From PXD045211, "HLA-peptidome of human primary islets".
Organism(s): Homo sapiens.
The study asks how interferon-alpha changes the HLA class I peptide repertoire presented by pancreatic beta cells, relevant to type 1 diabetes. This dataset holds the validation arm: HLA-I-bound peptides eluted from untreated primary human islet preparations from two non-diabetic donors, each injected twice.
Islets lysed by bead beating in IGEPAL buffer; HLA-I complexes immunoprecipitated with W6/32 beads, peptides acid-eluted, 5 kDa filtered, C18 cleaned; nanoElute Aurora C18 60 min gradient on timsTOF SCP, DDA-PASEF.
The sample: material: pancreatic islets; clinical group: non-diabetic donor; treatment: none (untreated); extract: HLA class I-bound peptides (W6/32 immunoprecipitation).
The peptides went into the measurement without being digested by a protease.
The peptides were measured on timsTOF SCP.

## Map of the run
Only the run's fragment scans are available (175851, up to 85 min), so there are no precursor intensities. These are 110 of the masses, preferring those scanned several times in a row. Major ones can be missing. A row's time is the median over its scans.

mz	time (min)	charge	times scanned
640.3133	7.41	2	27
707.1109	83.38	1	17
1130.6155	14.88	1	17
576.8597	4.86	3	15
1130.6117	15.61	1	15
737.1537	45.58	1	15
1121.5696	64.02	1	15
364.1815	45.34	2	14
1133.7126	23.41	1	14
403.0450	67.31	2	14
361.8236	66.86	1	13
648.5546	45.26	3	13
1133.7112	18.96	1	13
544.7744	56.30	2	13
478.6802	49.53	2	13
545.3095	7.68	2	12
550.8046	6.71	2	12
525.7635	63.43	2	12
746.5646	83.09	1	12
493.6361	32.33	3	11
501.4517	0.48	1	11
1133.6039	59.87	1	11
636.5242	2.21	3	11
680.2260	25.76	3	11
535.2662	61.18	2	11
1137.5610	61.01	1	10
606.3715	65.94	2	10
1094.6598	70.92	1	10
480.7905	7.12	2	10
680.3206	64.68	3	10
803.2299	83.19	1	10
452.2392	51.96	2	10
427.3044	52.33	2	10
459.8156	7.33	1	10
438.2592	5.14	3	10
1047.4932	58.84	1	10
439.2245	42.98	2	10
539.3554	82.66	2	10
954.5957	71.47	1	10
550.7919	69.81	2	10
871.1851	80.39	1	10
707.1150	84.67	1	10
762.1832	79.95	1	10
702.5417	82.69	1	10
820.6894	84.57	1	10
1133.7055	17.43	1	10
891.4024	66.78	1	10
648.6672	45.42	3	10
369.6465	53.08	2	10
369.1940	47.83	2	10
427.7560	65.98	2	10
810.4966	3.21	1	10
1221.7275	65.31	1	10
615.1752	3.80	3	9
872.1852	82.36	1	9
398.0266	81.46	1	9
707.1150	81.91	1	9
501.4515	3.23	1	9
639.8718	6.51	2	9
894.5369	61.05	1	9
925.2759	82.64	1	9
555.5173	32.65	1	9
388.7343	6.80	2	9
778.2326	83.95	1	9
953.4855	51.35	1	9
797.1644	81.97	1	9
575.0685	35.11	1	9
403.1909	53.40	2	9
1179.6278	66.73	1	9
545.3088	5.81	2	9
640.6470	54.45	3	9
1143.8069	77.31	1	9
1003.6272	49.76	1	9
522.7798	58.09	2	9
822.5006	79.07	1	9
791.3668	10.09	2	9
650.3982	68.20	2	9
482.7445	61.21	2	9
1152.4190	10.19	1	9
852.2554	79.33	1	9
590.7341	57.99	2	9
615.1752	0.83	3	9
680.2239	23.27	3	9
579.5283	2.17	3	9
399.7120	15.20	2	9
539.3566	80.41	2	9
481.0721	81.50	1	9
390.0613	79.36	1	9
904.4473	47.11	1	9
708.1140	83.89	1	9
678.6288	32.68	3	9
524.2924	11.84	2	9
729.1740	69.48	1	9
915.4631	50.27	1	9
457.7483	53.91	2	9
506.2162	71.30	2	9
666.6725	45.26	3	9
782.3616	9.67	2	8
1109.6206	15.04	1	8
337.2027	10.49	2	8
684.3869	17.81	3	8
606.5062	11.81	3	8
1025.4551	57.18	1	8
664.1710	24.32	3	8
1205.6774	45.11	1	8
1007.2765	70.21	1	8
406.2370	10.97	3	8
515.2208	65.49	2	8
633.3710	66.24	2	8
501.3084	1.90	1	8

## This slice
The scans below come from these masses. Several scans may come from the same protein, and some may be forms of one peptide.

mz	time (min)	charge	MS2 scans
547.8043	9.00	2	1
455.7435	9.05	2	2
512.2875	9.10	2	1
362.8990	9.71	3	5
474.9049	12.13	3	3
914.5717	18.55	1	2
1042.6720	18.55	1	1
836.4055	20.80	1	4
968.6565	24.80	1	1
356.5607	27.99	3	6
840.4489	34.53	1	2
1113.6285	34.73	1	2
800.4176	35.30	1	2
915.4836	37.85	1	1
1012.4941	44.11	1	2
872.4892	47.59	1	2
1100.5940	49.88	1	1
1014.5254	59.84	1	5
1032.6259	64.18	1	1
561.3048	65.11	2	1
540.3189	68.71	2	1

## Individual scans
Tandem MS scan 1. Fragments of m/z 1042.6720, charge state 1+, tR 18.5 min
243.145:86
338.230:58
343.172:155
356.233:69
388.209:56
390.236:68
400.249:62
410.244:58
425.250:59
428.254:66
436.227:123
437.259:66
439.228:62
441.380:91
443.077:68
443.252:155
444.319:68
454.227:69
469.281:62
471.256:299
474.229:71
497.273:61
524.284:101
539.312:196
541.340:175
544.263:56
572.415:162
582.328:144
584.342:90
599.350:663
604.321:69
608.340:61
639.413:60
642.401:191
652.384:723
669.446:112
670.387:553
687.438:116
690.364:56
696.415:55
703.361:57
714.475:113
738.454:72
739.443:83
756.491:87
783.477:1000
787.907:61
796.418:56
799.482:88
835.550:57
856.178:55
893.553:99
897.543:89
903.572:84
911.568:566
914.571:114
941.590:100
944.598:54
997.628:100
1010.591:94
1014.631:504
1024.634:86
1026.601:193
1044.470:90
Matched peaks:
m/z 243.145: b(2)
m/z 356.233: b(3)
m/z 428.254: internal LDKA
m/z 444.319: y(4)
m/z 454.227: b(4)-NH3
m/z 471.256: b(4)
m/z 572.415: y(5)
m/z 582.328: b(5)-NH3
m/z 599.350: b(5)
m/z 642.401: a(6)
m/z 652.384: b(6)-H2O
m/z 670.387: b(6)
m/z 687.438: y(6)
m/z 783.477: b(7)
m/z 893.553: b(8)-H2O
m/z 897.543: y(8)-NH3
m/z 911.568: b(8)
m/z 914.571: y(8)
Rank 1: KNLDKALKL, 99%
Source protein: Retinaldehyde dehydrogenase 3 (ALDH1A3, P47895)

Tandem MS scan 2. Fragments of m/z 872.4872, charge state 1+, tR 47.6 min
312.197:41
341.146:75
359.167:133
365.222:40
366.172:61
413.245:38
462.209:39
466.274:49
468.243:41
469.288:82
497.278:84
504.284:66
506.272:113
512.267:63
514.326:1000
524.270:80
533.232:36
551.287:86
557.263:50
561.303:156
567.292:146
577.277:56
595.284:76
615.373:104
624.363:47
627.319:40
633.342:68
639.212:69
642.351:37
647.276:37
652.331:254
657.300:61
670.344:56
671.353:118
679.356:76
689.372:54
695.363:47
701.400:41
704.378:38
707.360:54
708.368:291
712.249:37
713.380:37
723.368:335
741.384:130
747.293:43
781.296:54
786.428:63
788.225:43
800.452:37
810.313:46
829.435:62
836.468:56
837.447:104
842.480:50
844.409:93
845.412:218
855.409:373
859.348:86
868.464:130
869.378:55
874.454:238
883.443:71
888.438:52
Matched peaks:
m/z 312.197: internal TPL
m/z 413.245: internal TPLT
m/z 514.326: y(5)
m/z 551.287: b(5)-H2O
m/z 615.373: y(6)
m/z 642.351: a(6)
m/z 652.331: b(6)-H2O
m/z 670.344: b(6)
m/z 713.380: a(7)
m/z 723.368: b(7)-H2O
m/z 741.384: b(7)
Rank 1: EQTPLTAL, 90%
Source protein: Retinaldehyde dehydrogenase 3 (ALDH1A3, P47895) (or a close relative)
Likely co-fragmented peptide: SPQGPGALF [z=1] - y(5) 504.284, y(6) 561.303, b(7) 595.284, y(7) 689.372, b(8) 708.368, y(8) 786.428

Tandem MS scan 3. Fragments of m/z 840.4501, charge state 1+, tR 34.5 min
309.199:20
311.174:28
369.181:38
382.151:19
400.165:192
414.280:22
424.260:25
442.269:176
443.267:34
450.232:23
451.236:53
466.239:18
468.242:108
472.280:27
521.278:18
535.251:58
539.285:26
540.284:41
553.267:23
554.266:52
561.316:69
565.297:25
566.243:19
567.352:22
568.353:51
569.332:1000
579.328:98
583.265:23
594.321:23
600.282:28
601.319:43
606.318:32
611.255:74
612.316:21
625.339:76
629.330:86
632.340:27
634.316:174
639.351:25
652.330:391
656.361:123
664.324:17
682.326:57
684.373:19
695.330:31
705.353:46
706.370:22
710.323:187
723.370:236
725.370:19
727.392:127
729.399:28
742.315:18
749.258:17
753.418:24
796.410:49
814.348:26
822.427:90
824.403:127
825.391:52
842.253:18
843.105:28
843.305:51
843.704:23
Matched peaks:
m/z 369.181: b(4)
m/z 466.239: b(5)
m/z 472.280: y(5)
m/z 535.251: b(6)-H2O
m/z 553.267: b(6)
m/z 565.297: internal PSPPSV
m/z 569.332: y(6)
m/z 634.316: b(7)-H2O
m/z 652.330: b(7)
m/z 656.361: y(7)
m/z 705.353: b(8)-H2O
m/z 723.370: b(8)
m/z 753.418: y(8)
m/z 822.427: parent-H2O
Rank 1: SPSPPSVAV, 98%
Source protein: E3 ubiquitin-protein ligase COP1 (COP1, Q8NHY2)

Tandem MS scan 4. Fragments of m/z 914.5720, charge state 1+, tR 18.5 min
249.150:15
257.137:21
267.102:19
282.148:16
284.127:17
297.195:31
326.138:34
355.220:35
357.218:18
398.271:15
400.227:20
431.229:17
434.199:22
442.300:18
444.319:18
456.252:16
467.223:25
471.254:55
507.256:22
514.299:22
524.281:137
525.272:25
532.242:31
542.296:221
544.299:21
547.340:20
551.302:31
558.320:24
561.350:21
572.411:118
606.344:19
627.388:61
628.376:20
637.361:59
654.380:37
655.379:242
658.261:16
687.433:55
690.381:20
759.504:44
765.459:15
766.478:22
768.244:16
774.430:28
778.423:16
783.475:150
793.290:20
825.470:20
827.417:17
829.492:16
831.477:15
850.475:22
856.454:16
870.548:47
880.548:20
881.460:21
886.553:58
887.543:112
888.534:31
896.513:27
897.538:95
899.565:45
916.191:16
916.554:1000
Relative to scan 1, this peptide measures about 128.10 Da lighter. Recurring here: scan 1's y(4), y(5) and y(6). Shifted by that mass: scan 1's b(5) to 471.254 (b(4) here), b(6) to 542.296 (b(5) here), b(7) to 655.379 (b(6) here), b(8) to 783.475 (b(7) here).
Matched peaks:
m/z 357.218: internal LDK
m/z 444.319: y(4)
m/z 471.254: b(4)
m/z 514.299: a(5)
m/z 524.281: b(5)-H2O
m/z 525.272: b(5)-NH3
m/z 542.296: b(5)
m/z 572.411: y(5)
m/z 627.388: a(6)
m/z 637.361: b(6)-H2O
m/z 655.379: b(6)
m/z 687.433: y(6)
m/z 765.459: b(7)-H2O
m/z 783.475: b(7)
m/z 897.538: parent-NH3
Rank 1: NLDKALKL, 99%
Source protein: Retinaldehyde dehydrogenase 3 (ALDH1A3, P47895)

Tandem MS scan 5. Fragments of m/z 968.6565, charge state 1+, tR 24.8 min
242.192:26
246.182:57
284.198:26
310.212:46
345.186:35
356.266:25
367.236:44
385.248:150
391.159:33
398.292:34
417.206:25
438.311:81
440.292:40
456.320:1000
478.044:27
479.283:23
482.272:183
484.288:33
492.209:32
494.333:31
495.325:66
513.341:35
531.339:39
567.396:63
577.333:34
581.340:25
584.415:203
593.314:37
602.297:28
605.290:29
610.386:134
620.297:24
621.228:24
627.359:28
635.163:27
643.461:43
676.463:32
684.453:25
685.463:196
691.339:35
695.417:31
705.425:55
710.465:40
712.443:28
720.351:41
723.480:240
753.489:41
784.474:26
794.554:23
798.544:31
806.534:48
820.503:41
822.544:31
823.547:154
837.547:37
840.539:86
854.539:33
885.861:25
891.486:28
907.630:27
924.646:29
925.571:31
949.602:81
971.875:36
Matched peaks:
m/z 246.182: y(2)
m/z 284.198: b(3)
m/z 310.212: internal PIV
m/z 367.236: b(4)-H2O
m/z 385.248: b(4)
m/z 438.311: y(4)-H2O
m/z 440.292: internal LTKP
m/z 456.320: y(4)
m/z 513.341: b(5)
m/z 584.415: y(5)
m/z 685.463: y(6)
m/z 723.480: b(7)
m/z 794.554: a(8)
m/z 798.544: y(7)
m/z 822.544: b(8)
Rank 1: GLLTKPIVK, 99%
Source protein: Kelch repeat and BTB domain-containing protein 6 (KBTBD6, Q86V97) (or a close relative)

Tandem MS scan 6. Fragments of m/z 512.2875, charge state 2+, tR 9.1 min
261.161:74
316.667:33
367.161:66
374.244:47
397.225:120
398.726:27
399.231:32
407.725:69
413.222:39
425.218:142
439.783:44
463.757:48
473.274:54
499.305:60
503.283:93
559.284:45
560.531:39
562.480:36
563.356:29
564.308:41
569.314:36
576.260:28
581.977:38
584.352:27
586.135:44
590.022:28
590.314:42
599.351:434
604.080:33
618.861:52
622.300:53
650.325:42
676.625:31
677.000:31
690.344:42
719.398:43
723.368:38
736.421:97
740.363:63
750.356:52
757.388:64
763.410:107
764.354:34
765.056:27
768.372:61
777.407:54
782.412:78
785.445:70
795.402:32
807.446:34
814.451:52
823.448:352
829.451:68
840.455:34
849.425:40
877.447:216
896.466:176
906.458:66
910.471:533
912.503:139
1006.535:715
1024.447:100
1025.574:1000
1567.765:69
Matched peaks:
m/z 261.161: y(2)
m/z 316.667: b(6)-H2O 2+
m/z 374.244: y(3)
m/z 397.225: a(4)
m/z 425.218: b(4)
m/z 503.283: parent-H2O 2+
m/z 599.351: y(5)
m/z 650.325: b(6)
m/z 719.398: y(6)-NH3
m/z 736.421: y(6)
m/z 763.410: b(7)
m/z 823.448: y(7)
m/z 877.447: b(8)
m/z 910.471: y(8)
Rank 1: ISSHPQINK, 99%
Source protein: Retinaldehyde dehydrogenase 3 (ALDH1A3, P47895)

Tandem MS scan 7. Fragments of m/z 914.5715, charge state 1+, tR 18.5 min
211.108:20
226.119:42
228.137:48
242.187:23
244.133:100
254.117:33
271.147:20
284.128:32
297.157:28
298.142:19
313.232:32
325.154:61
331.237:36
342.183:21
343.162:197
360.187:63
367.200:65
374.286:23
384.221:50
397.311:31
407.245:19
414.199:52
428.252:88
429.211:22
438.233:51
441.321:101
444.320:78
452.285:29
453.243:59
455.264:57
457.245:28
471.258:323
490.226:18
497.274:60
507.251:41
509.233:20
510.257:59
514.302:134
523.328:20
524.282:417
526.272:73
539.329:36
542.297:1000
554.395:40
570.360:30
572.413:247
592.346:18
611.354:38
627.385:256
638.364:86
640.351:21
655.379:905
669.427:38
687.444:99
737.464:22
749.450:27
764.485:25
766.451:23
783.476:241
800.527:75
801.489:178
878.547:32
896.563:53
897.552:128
Same precursor as scan 4 and at about the same time. Recurring here: scan 4's b(4), b(5), b(6), b(7), y(4), y(5) and y(6).
Matched peaks:
m/z 228.137: b(2)
m/z 242.187: y(2)-H2O
m/z 244.133: internal DK
m/z 343.162: b(3)
m/z 428.252: internal LDKA
m/z 441.321: internal KALK
m/z 444.320: y(4)
m/z 453.243: b(4)-H2O
m/z 471.258: b(4)
m/z 514.302: a(5)
m/z 524.282: b(5)-H2O
m/z 542.297: b(5)
m/z 572.413: y(5)
m/z 627.385: a(6)
m/z 655.379: b(6)
m/z 669.427: y(6)-H2O
m/z 687.444: y(6)
m/z 766.451: b(7)-NH3
m/z 783.476: b(7)
m/z 800.527: y(7)
m/z 896.563: parent-H2O
m/z 897.552: parent-NH3
Rank 1: NLDKALKL, 99%
Source protein: Retinaldehyde dehydrogenase 3 (ALDH1A3, P47895)

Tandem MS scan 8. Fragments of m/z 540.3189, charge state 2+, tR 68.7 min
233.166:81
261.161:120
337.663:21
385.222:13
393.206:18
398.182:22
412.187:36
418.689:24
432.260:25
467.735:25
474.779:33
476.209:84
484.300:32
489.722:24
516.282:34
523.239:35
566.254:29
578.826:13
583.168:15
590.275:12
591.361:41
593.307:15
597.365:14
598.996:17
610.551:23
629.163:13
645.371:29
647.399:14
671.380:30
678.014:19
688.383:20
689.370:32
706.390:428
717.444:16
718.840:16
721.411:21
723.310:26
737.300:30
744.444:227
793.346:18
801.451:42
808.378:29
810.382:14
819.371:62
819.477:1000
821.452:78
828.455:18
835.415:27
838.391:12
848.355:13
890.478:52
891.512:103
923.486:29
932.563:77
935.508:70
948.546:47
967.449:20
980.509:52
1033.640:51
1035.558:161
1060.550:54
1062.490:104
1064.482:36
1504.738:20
Matched peaks:
m/z 233.166: a(2)
m/z 261.161: b(2)
m/z 385.222: internal IDR
m/z 474.779: b(8) 2+
m/z 591.361: y(5)
m/z 645.371: b(5)
m/z 688.383: y(6)-H2O
m/z 689.370: y(6)-NH3
m/z 706.390: y(6)
m/z 744.444: b(6)
m/z 819.477: y(7)
m/z 891.512: b(7)
m/z 932.563: y(8)
m/z 948.546: b(8)
Rank 1: FLIDRVFGI, 99%
Source protein: Lysosomal dipeptide transporter MFSD1 (MFSD1, Q9H3U5)

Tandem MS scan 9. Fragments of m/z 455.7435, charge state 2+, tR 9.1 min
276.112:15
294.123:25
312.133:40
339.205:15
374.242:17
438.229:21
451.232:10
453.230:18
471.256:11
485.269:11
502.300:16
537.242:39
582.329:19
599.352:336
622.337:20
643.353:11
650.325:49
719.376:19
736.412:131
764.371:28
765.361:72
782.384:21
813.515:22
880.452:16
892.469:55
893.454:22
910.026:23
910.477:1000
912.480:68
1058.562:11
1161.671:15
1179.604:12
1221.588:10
Relative to scan 6, the neutral mass is about 113.09 Da lighter. The peaks in common include that scan's y(3), y(5) and y(6). Shifted by that mass: scan 6's b(4) to 312.133 (b(3) here), b(6) to 537.242 (b(5) here), b(7) to 650.325 (b(6) here), b(8) to 764.371 (b(7) here).
Matched peaks:
m/z 294.123: b(3)-H2O
m/z 312.133: b(3)
m/z 339.205: internal PQI
m/z 374.242: y(3)
m/z 485.269: y(4)-NH3
m/z 502.300: y(4)
m/z 537.242: b(5)
m/z 582.329: y(5)-NH3
m/z 599.352: y(5)
m/z 622.337: a(6)
m/z 650.325: b(6)
m/z 736.412: y(6)
m/z 764.371: b(7)
m/z 910.477: parent
Rank 1: SSHPQINK, 99%
Source protein: Retinaldehyde dehydrogenase 3 (ALDH1A3, P47895)

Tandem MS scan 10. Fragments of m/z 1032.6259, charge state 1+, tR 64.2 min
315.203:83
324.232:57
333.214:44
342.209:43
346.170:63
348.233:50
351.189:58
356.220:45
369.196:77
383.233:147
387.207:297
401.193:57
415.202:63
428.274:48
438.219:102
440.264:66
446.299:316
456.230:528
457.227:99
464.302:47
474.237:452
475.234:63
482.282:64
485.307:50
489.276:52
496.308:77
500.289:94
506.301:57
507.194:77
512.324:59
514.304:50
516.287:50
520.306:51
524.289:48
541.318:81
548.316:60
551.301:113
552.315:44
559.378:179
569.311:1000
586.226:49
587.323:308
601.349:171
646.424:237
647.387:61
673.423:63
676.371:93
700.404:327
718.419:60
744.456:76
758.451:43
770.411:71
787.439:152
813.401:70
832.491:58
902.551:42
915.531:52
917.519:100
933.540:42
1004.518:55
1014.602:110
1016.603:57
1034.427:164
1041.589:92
Matched peaks:
m/z 315.203: y(3)-H2O
m/z 333.214: y(3)
m/z 387.207: b(3)
m/z 446.299: y(4)
m/z 456.230: b(4)-H2O
m/z 457.227: b(4)-H2O M+1
m/z 474.237: b(4)
m/z 475.234: b(4) M+1
m/z 500.289: internal LWSI
m/z 559.378: y(5)
m/z 569.311: b(5)-H2O
m/z 587.323: b(5)
m/z 646.424: y(6)
m/z 700.404: b(6)
m/z 787.439: b(7)
m/z 832.491: y(7)
m/z 915.531: b(8)
m/z 1014.602: parent-H2O
Rank 1: SLWSIISKV, 99%
Source protein: Vacuole membrane protein 1 (VMP1, Q96GC9)

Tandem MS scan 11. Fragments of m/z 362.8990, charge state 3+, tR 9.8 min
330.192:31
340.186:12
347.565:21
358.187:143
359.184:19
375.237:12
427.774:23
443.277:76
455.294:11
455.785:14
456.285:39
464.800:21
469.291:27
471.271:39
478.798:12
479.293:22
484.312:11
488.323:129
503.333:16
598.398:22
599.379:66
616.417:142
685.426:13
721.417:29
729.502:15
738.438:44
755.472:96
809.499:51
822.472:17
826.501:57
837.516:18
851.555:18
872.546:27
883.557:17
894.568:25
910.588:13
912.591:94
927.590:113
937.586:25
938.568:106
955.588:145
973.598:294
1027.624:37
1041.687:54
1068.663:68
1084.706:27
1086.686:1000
Matched peaks:
m/z 330.192: a(3)
m/z 358.187: b(3)
m/z 359.184: b(3) M+1
m/z 427.774: b(7) 2+
m/z 443.277: a(4)
m/z 469.291: b(8)-H2O 2+
m/z 471.271: b(4)
m/z 488.323: y(4)
m/z 616.417: y(5)
m/z 729.502: y(6)
m/z 738.438: b(6)-NH3
m/z 755.472: b(6)
m/z 837.516: b(7)-NH3
m/z 927.590: a(8)
m/z 937.586: b(8)-H2O
m/z 938.568: b(8)-NH3
m/z 955.588: b(8)
m/z 1086.686: parent
Rank 1: RSNLKRVTL, 99%
Source protein: Retinaldehyde dehydrogenase 3 (ALDH1A3, P47895) (or a close relative)

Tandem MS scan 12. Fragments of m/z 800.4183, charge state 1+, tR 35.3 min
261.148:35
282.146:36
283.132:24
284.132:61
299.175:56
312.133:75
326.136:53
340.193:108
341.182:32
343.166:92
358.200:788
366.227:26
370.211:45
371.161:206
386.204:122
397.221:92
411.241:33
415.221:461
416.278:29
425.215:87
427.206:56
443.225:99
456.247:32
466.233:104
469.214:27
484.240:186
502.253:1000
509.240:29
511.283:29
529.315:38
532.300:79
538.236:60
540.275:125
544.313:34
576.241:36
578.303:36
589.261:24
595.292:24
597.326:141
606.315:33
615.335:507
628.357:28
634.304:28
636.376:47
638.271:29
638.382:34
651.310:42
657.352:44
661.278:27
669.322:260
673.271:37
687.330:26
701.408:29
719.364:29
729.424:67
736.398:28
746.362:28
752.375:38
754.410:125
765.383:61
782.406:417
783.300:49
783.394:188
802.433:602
Matched peaks:
m/z 261.148: y(2)
m/z 299.175: b(3)
m/z 340.193: y(3)-H2O
m/z 358.200: y(3)
m/z 371.161: internal SGPE
m/z 386.204: b(4)
m/z 415.221: y(4)
m/z 425.215: b(5)-H2O
m/z 443.225: b(5)
m/z 484.240: y(5)-H2O
m/z 502.253: y(5)
m/z 540.275: b(6)
m/z 597.326: y(6)-H2O
m/z 615.335: y(6)
m/z 651.310: b(7)-H2O
m/z 669.322: b(7)
m/z 782.406: parent-H2O
m/z 783.394: parent-NH3
Rank 1: GQISGPEI, 99%
Source protein: Neuroblast differentiation-associated protein AHNAK (AHNAK, Q09666)

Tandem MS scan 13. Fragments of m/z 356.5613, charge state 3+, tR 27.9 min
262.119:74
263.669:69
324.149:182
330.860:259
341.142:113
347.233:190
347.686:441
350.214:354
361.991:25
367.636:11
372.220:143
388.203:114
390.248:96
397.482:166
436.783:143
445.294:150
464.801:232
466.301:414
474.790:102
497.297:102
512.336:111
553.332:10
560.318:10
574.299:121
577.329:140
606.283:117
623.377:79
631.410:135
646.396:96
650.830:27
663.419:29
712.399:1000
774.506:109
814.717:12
Matched peaks: no assignments
Rank 1: unknown

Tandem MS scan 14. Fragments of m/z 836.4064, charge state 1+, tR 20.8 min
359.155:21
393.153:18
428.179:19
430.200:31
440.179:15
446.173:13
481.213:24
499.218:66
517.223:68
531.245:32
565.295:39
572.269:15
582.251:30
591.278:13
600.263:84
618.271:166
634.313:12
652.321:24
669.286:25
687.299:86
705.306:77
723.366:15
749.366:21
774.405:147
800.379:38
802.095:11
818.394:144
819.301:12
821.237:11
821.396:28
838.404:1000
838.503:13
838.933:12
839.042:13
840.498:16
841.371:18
Matched peaks:
m/z 359.155: b(4)
m/z 428.179: b(5)-H2O
m/z 499.218: b(6)-H2O
m/z 517.223: b(6)
m/z 531.245: internal PSSSAT
m/z 600.263: b(7)-H2O
m/z 618.271: b(7)
m/z 634.313: y(7)-H2O
m/z 652.321: y(7)
m/z 687.299: b(8)-H2O
m/z 705.306: b(8)
m/z 749.366: y(8)
m/z 818.394: parent-H2O
Rank 1: SPSSSATSL, 98%
Source protein: ADP-ribosylation factor-binding protein GGA1 (GGA1, Q9UJY5)

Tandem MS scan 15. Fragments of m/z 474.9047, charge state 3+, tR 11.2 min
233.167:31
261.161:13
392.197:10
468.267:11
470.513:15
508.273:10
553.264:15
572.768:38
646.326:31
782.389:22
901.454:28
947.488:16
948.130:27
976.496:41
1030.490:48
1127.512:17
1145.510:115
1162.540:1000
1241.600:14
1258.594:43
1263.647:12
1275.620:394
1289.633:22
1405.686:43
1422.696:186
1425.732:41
Matched peaks:
m/z 233.167: a(2)
m/z 261.161: b(2)
m/z 508.273: b(9)-H2O 2+
m/z 553.264: y(9) 2+
m/z 782.389: y(6)
m/z 901.454: y(7)-H2O
m/z 1145.510: y(10)-NH3
m/z 1162.540: y(10)
m/z 1258.594: y(11)-NH3
m/z 1275.620: y(11)
m/z 1422.696: parent
Rank 1: FLGEGHHRVQEN, 90%
Source protein: Secretogranin-1 (CHGB, P05060)

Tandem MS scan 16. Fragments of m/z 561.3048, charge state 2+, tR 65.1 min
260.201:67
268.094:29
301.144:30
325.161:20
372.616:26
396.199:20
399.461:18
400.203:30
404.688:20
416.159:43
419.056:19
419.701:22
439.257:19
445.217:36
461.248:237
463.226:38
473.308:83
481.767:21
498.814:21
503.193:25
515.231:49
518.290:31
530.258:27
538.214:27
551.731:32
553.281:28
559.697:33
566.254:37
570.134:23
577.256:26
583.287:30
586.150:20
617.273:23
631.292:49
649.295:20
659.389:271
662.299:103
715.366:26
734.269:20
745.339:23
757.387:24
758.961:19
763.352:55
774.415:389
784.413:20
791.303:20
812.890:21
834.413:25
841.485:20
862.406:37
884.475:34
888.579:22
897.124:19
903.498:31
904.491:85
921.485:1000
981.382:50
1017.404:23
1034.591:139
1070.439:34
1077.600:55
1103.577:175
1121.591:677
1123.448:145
Matched peaks:
m/z 260.201: y(2)
m/z 400.203: internal WNV
m/z 416.159: internal DWN
m/z 445.217: b(4)-H2O
m/z 461.248: y(7) 2+
m/z 463.226: b(4)
m/z 473.308: y(4)
m/z 515.231: internal DWNV
m/z 631.292: b(5)-H2O
m/z 649.295: b(5)
m/z 659.389: y(5)
m/z 745.339: b(6)-H2O
m/z 757.387: y(6)-NH3
m/z 763.352: b(6)
m/z 774.415: y(6)
m/z 834.413: a(7)
m/z 862.406: b(7)
m/z 903.498: y(7)-H2O
m/z 904.491: y(7)-NH3
m/z 921.485: y(7)
m/z 1034.591: y(8)
m/z 1121.591: parent
Rank 1: SLFDWNVKL, 99%
Source protein: Ubiquitin-conjugating enzyme E2Q-like protein 1 (UBE2QL1, A1L167)

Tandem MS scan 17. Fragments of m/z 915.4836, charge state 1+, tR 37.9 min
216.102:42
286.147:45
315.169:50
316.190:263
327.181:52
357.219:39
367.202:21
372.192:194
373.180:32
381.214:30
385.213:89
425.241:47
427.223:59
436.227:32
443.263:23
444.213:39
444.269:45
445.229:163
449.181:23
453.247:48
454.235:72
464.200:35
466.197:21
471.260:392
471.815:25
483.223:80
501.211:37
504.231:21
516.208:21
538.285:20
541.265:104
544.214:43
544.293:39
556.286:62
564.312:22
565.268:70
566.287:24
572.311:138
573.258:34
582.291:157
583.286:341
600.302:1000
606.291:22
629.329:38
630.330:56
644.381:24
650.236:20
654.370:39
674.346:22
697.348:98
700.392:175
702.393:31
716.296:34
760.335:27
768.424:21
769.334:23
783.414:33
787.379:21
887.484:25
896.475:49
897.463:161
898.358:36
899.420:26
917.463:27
Matched peaks:
m/z 216.102: b(2)
m/z 286.147: internal GVE
m/z 315.169: b(3)
m/z 316.190: y(3)
m/z 372.192: b(4)
m/z 385.213: internal VGVE
m/z 427.223: y(4)-H2O
m/z 443.263: a(5)
m/z 445.229: y(4)
m/z 453.247: b(5)-H2O
m/z 454.235: b(5)-NH3
m/z 471.260: b(5)
m/z 544.293: y(5)
m/z 572.311: a(6)
m/z 582.291: b(6)-H2O
m/z 583.286: b(6)-NH3
m/z 600.302: b(6)
m/z 697.348: b(7)
m/z 700.392: y(7)
m/z 897.463: parent-H2O
Rank 1: SQVGVEPSI, 99%
Source protein: Acetyl-CoA acetyltransferase, cytosolic (ACAT2, Q9BWD1)

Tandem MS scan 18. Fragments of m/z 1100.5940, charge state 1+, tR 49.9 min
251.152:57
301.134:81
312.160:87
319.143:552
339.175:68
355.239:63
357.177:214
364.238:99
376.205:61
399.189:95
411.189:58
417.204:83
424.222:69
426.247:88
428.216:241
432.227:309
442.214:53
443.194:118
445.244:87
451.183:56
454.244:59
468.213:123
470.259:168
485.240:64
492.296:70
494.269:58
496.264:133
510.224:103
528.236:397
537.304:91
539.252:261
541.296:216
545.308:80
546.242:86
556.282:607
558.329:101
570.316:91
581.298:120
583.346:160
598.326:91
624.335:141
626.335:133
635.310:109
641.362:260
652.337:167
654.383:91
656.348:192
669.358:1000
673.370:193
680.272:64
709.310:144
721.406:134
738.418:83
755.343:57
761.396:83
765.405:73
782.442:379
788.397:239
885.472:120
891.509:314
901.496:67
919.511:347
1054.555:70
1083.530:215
Matched peaks:
m/z 251.152: internal LH
m/z 301.134: y(2)-H2O
m/z 319.143: y(2)
m/z 355.239: internal QLL
m/z 357.177: internal QLD
m/z 364.238: internal LLH
m/z 411.189: b(4)-NH3
m/z 428.216: b(4)
m/z 432.227: y(3)
m/z 470.259: internal LDQL
m/z 485.240: internal QLDQ
m/z 492.296: internal QLLH
m/z 539.252: b(5)-NH3
m/z 545.308: y(4)
m/z 556.282: b(5)
m/z 641.362: a(6)
m/z 652.337: b(6)-NH3
m/z 656.348: y(5)-NH3
m/z 669.358: b(6)
m/z 673.370: y(5)
m/z 765.405: b(7)-NH3
m/z 782.442: b(7)
m/z 788.397: y(6)
m/z 891.509: a(8)
m/z 901.496: y(7)
m/z 919.511: b(8)
Rank 1: AQLDQLLHY, 99%
Source protein: Secretogranin-1 (CHGB, P05060)

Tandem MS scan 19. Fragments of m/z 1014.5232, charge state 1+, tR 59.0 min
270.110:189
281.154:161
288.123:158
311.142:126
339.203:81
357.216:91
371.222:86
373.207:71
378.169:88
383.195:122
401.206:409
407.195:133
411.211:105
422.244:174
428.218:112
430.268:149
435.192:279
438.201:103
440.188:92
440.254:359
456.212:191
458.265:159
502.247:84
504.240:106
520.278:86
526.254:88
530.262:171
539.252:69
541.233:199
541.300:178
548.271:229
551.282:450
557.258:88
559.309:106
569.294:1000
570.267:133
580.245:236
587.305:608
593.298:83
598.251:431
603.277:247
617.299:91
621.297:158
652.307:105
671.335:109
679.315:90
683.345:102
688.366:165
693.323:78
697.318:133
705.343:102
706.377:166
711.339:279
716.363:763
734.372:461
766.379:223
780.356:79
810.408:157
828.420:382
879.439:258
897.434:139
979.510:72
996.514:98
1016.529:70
Matched peaks:
m/z 270.110: internal GTE-H2O
m/z 281.154: y(2)
m/z 288.123: internal GTE
m/z 311.142: internal FY
m/z 339.203: b(4)-H2O
m/z 357.216: b(4)
m/z 378.169: internal TEF
m/z 401.206: internal IGTE
m/z 428.218: y(3)
m/z 430.268: a(5)
m/z 435.192: internal GTEF
m/z 440.188: internal EFY
m/z 440.254: b(5)-H2O
m/z 458.265: b(5)
m/z 539.252: y(4)-H2O
m/z 541.233: internal TEFY
m/z 557.258: y(4)
m/z 559.309: a(6)
m/z 569.294: b(6)-H2O
m/z 587.305: b(6)
m/z 697.318: y(6)-H2O
m/z 706.377: a(7)
m/z 716.363: b(7)-H2O
m/z 734.372: b(7)
m/z 810.408: y(7)-H2O
m/z 828.420: y(7)
m/z 879.439: b(8)-H2O
m/z 897.434: b(8)
m/z 996.514: parent-H2O
Rank 1: SVIGTEFYV, 98%
Source protein: Acyl-CoA dehydrogenase family member 11 (ACAD11, Q709F0)

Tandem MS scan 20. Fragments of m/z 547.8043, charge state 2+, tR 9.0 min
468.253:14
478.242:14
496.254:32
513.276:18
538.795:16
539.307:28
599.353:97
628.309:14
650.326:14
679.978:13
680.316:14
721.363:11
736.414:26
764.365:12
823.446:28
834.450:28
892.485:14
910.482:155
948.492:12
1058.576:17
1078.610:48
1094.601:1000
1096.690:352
Compared with scan 6, the neutral mass is about 71.03 Da heavier. The peaks in common include that scan's y(5), y(6), y(7) and y(8). Moved by the same mass: that scan's b(4) to 496.254 (b(5) here), b(6) to 721.363 (b(7) here), b(7) to 834.450 (b(8) here), b(8) to 948.492 (b(9) here).
Matched peaks:
m/z 468.253: a(5)
m/z 478.242: b(5)-H2O
m/z 496.254: b(5)
m/z 538.795: parent-H2O 2+
m/z 599.353: y(5)
m/z 721.363: b(7)
m/z 736.414: y(6)
m/z 823.446: y(7)
m/z 834.450: b(8)
m/z 910.482: y(8)
m/z 948.492: b(9)
m/z 1094.601: parent
Rank 1: AISSHPQINK, 99%
Source protein: Retinaldehyde dehydrogenase 3 (ALDH1A3, P47895)

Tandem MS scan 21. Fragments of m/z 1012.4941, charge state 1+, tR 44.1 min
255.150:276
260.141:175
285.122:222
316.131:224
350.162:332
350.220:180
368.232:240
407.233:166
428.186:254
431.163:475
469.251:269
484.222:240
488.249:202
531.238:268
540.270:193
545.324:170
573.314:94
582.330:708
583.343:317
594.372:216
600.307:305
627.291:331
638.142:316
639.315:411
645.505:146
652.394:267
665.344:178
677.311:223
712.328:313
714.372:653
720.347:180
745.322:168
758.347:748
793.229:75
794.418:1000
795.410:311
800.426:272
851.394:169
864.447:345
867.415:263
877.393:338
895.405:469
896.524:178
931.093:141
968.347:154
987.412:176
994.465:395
Matched peaks:
m/z 255.150: y(2)
m/z 316.131: b(3)
m/z 350.220: y(3)-H2O
m/z 368.232: y(3)
m/z 431.163: b(4)
m/z 540.270: internal PDVDL
m/z 582.330: y(5)
m/z 583.343: y(5) M+1
m/z 758.347: b(7)
m/z 794.418: y(7)
m/z 795.410: y(7) M+1
m/z 867.415: a(8)
m/z 877.393: b(8)-H2O
m/z 895.405: b(8)
m/z 994.465: parent-H2O
Rank 1: SMPDVDLHV, 99%
Source protein: Neuroblast differentiation-associated protein AHNAK (AHNAK, Q09666)

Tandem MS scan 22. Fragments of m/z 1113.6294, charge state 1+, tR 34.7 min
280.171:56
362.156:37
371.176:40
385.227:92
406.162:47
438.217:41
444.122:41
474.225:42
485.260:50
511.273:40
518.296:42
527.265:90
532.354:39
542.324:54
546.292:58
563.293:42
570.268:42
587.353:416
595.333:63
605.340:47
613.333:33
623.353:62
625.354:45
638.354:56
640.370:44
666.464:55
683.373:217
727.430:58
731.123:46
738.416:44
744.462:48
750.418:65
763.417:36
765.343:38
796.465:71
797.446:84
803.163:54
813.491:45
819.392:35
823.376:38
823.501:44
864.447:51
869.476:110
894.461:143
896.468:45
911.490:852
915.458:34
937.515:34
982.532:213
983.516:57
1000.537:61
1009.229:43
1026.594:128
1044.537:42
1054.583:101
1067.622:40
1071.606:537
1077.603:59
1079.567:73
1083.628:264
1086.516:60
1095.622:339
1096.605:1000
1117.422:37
Matched peaks:
m/z 371.176: b(3)
m/z 385.227: internal RLD
m/z 527.265: b(4)
m/z 587.353: y(5)
m/z 683.373: b(5)
m/z 796.465: b(6)
m/z 894.461: b(7)-NH3
m/z 911.490: b(7)
m/z 982.532: b(8)
m/z 1026.594: y(8)
m/z 1095.622: parent-H2O
m/z 1096.605: parent-NH3
Rank 1: SPWRRLDAL, 99%
Source protein: Retinaldehyde dehydrogenase 3 (ALDH1A3, P47895)

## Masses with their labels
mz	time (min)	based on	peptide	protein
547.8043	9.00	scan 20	AISSHPQINK	ALDH1A3
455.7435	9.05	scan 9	SSHPQINK	ALDH1A3
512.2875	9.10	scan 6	ISSHPQINK	ALDH1A3
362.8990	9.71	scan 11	RSNLKRVTL	ALDH1A3 (or a close relative)
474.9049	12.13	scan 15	FLGEGHHRVQEN	CHGB
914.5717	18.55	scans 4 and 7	NLDKALKL	ALDH1A3
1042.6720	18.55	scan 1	KNLDKALKL	ALDH1A3
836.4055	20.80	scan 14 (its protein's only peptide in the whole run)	SPSSSATSL	GGA1 (rests on one peptide)
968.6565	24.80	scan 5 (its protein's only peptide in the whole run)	GLLTKPIVK	KBTBD6 (or a close relative) (rests on one peptide)
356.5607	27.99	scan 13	unassigned	-
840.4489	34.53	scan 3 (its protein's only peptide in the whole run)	SPSPPSVAV	COP1 (rests on one peptide)
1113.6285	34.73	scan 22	SPWRRLDAL	ALDH1A3
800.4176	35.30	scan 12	GQISGPEI	AHNAK
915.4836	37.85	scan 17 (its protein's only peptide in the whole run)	SQVGVEPSI	ACAT2 (rests on one peptide)
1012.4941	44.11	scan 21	SMPDVDLHV	AHNAK
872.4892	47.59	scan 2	EQTPLTAL	ALDH1A3 (or a close relative)
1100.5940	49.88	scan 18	AQLDQLLHY	CHGB
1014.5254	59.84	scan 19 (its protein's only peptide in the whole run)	SVIGTEFYV	ACAD11 (rests on one peptide)
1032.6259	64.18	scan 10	SLWSIISKV	VMP1
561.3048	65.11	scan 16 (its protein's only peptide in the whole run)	SLFDWNVKL	UBE2QL1 (rests on one peptide)
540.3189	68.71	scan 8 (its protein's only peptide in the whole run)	FLIDRVFGI	MFSD1 (rests on one peptide)

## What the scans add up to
- Scans 1, 2, 4, 6, 7, 9, 11, 20 and 22: 8 peptides of Retinaldehyde dehydrogenase 3 (ALDH1A3, P47895). These scans cover residues 86-94, 207-214, 243-252, 271-279 and 446-454 of its 512 residues. 2 of the peptides could also come from a close relative.
- Scans 12 and 21: 2 peptides of Neuroblast differentiation-associated protein AHNAK (AHNAK, Q09666). These scans cover residues 698-706 and 5516-5523 of its 5890 residues.
- Scans 15 and 18: 2 peptides of Secretogranin-1 (CHGB, P05060). These scans cover residues 440-451 and 605-613 of its 677 residues.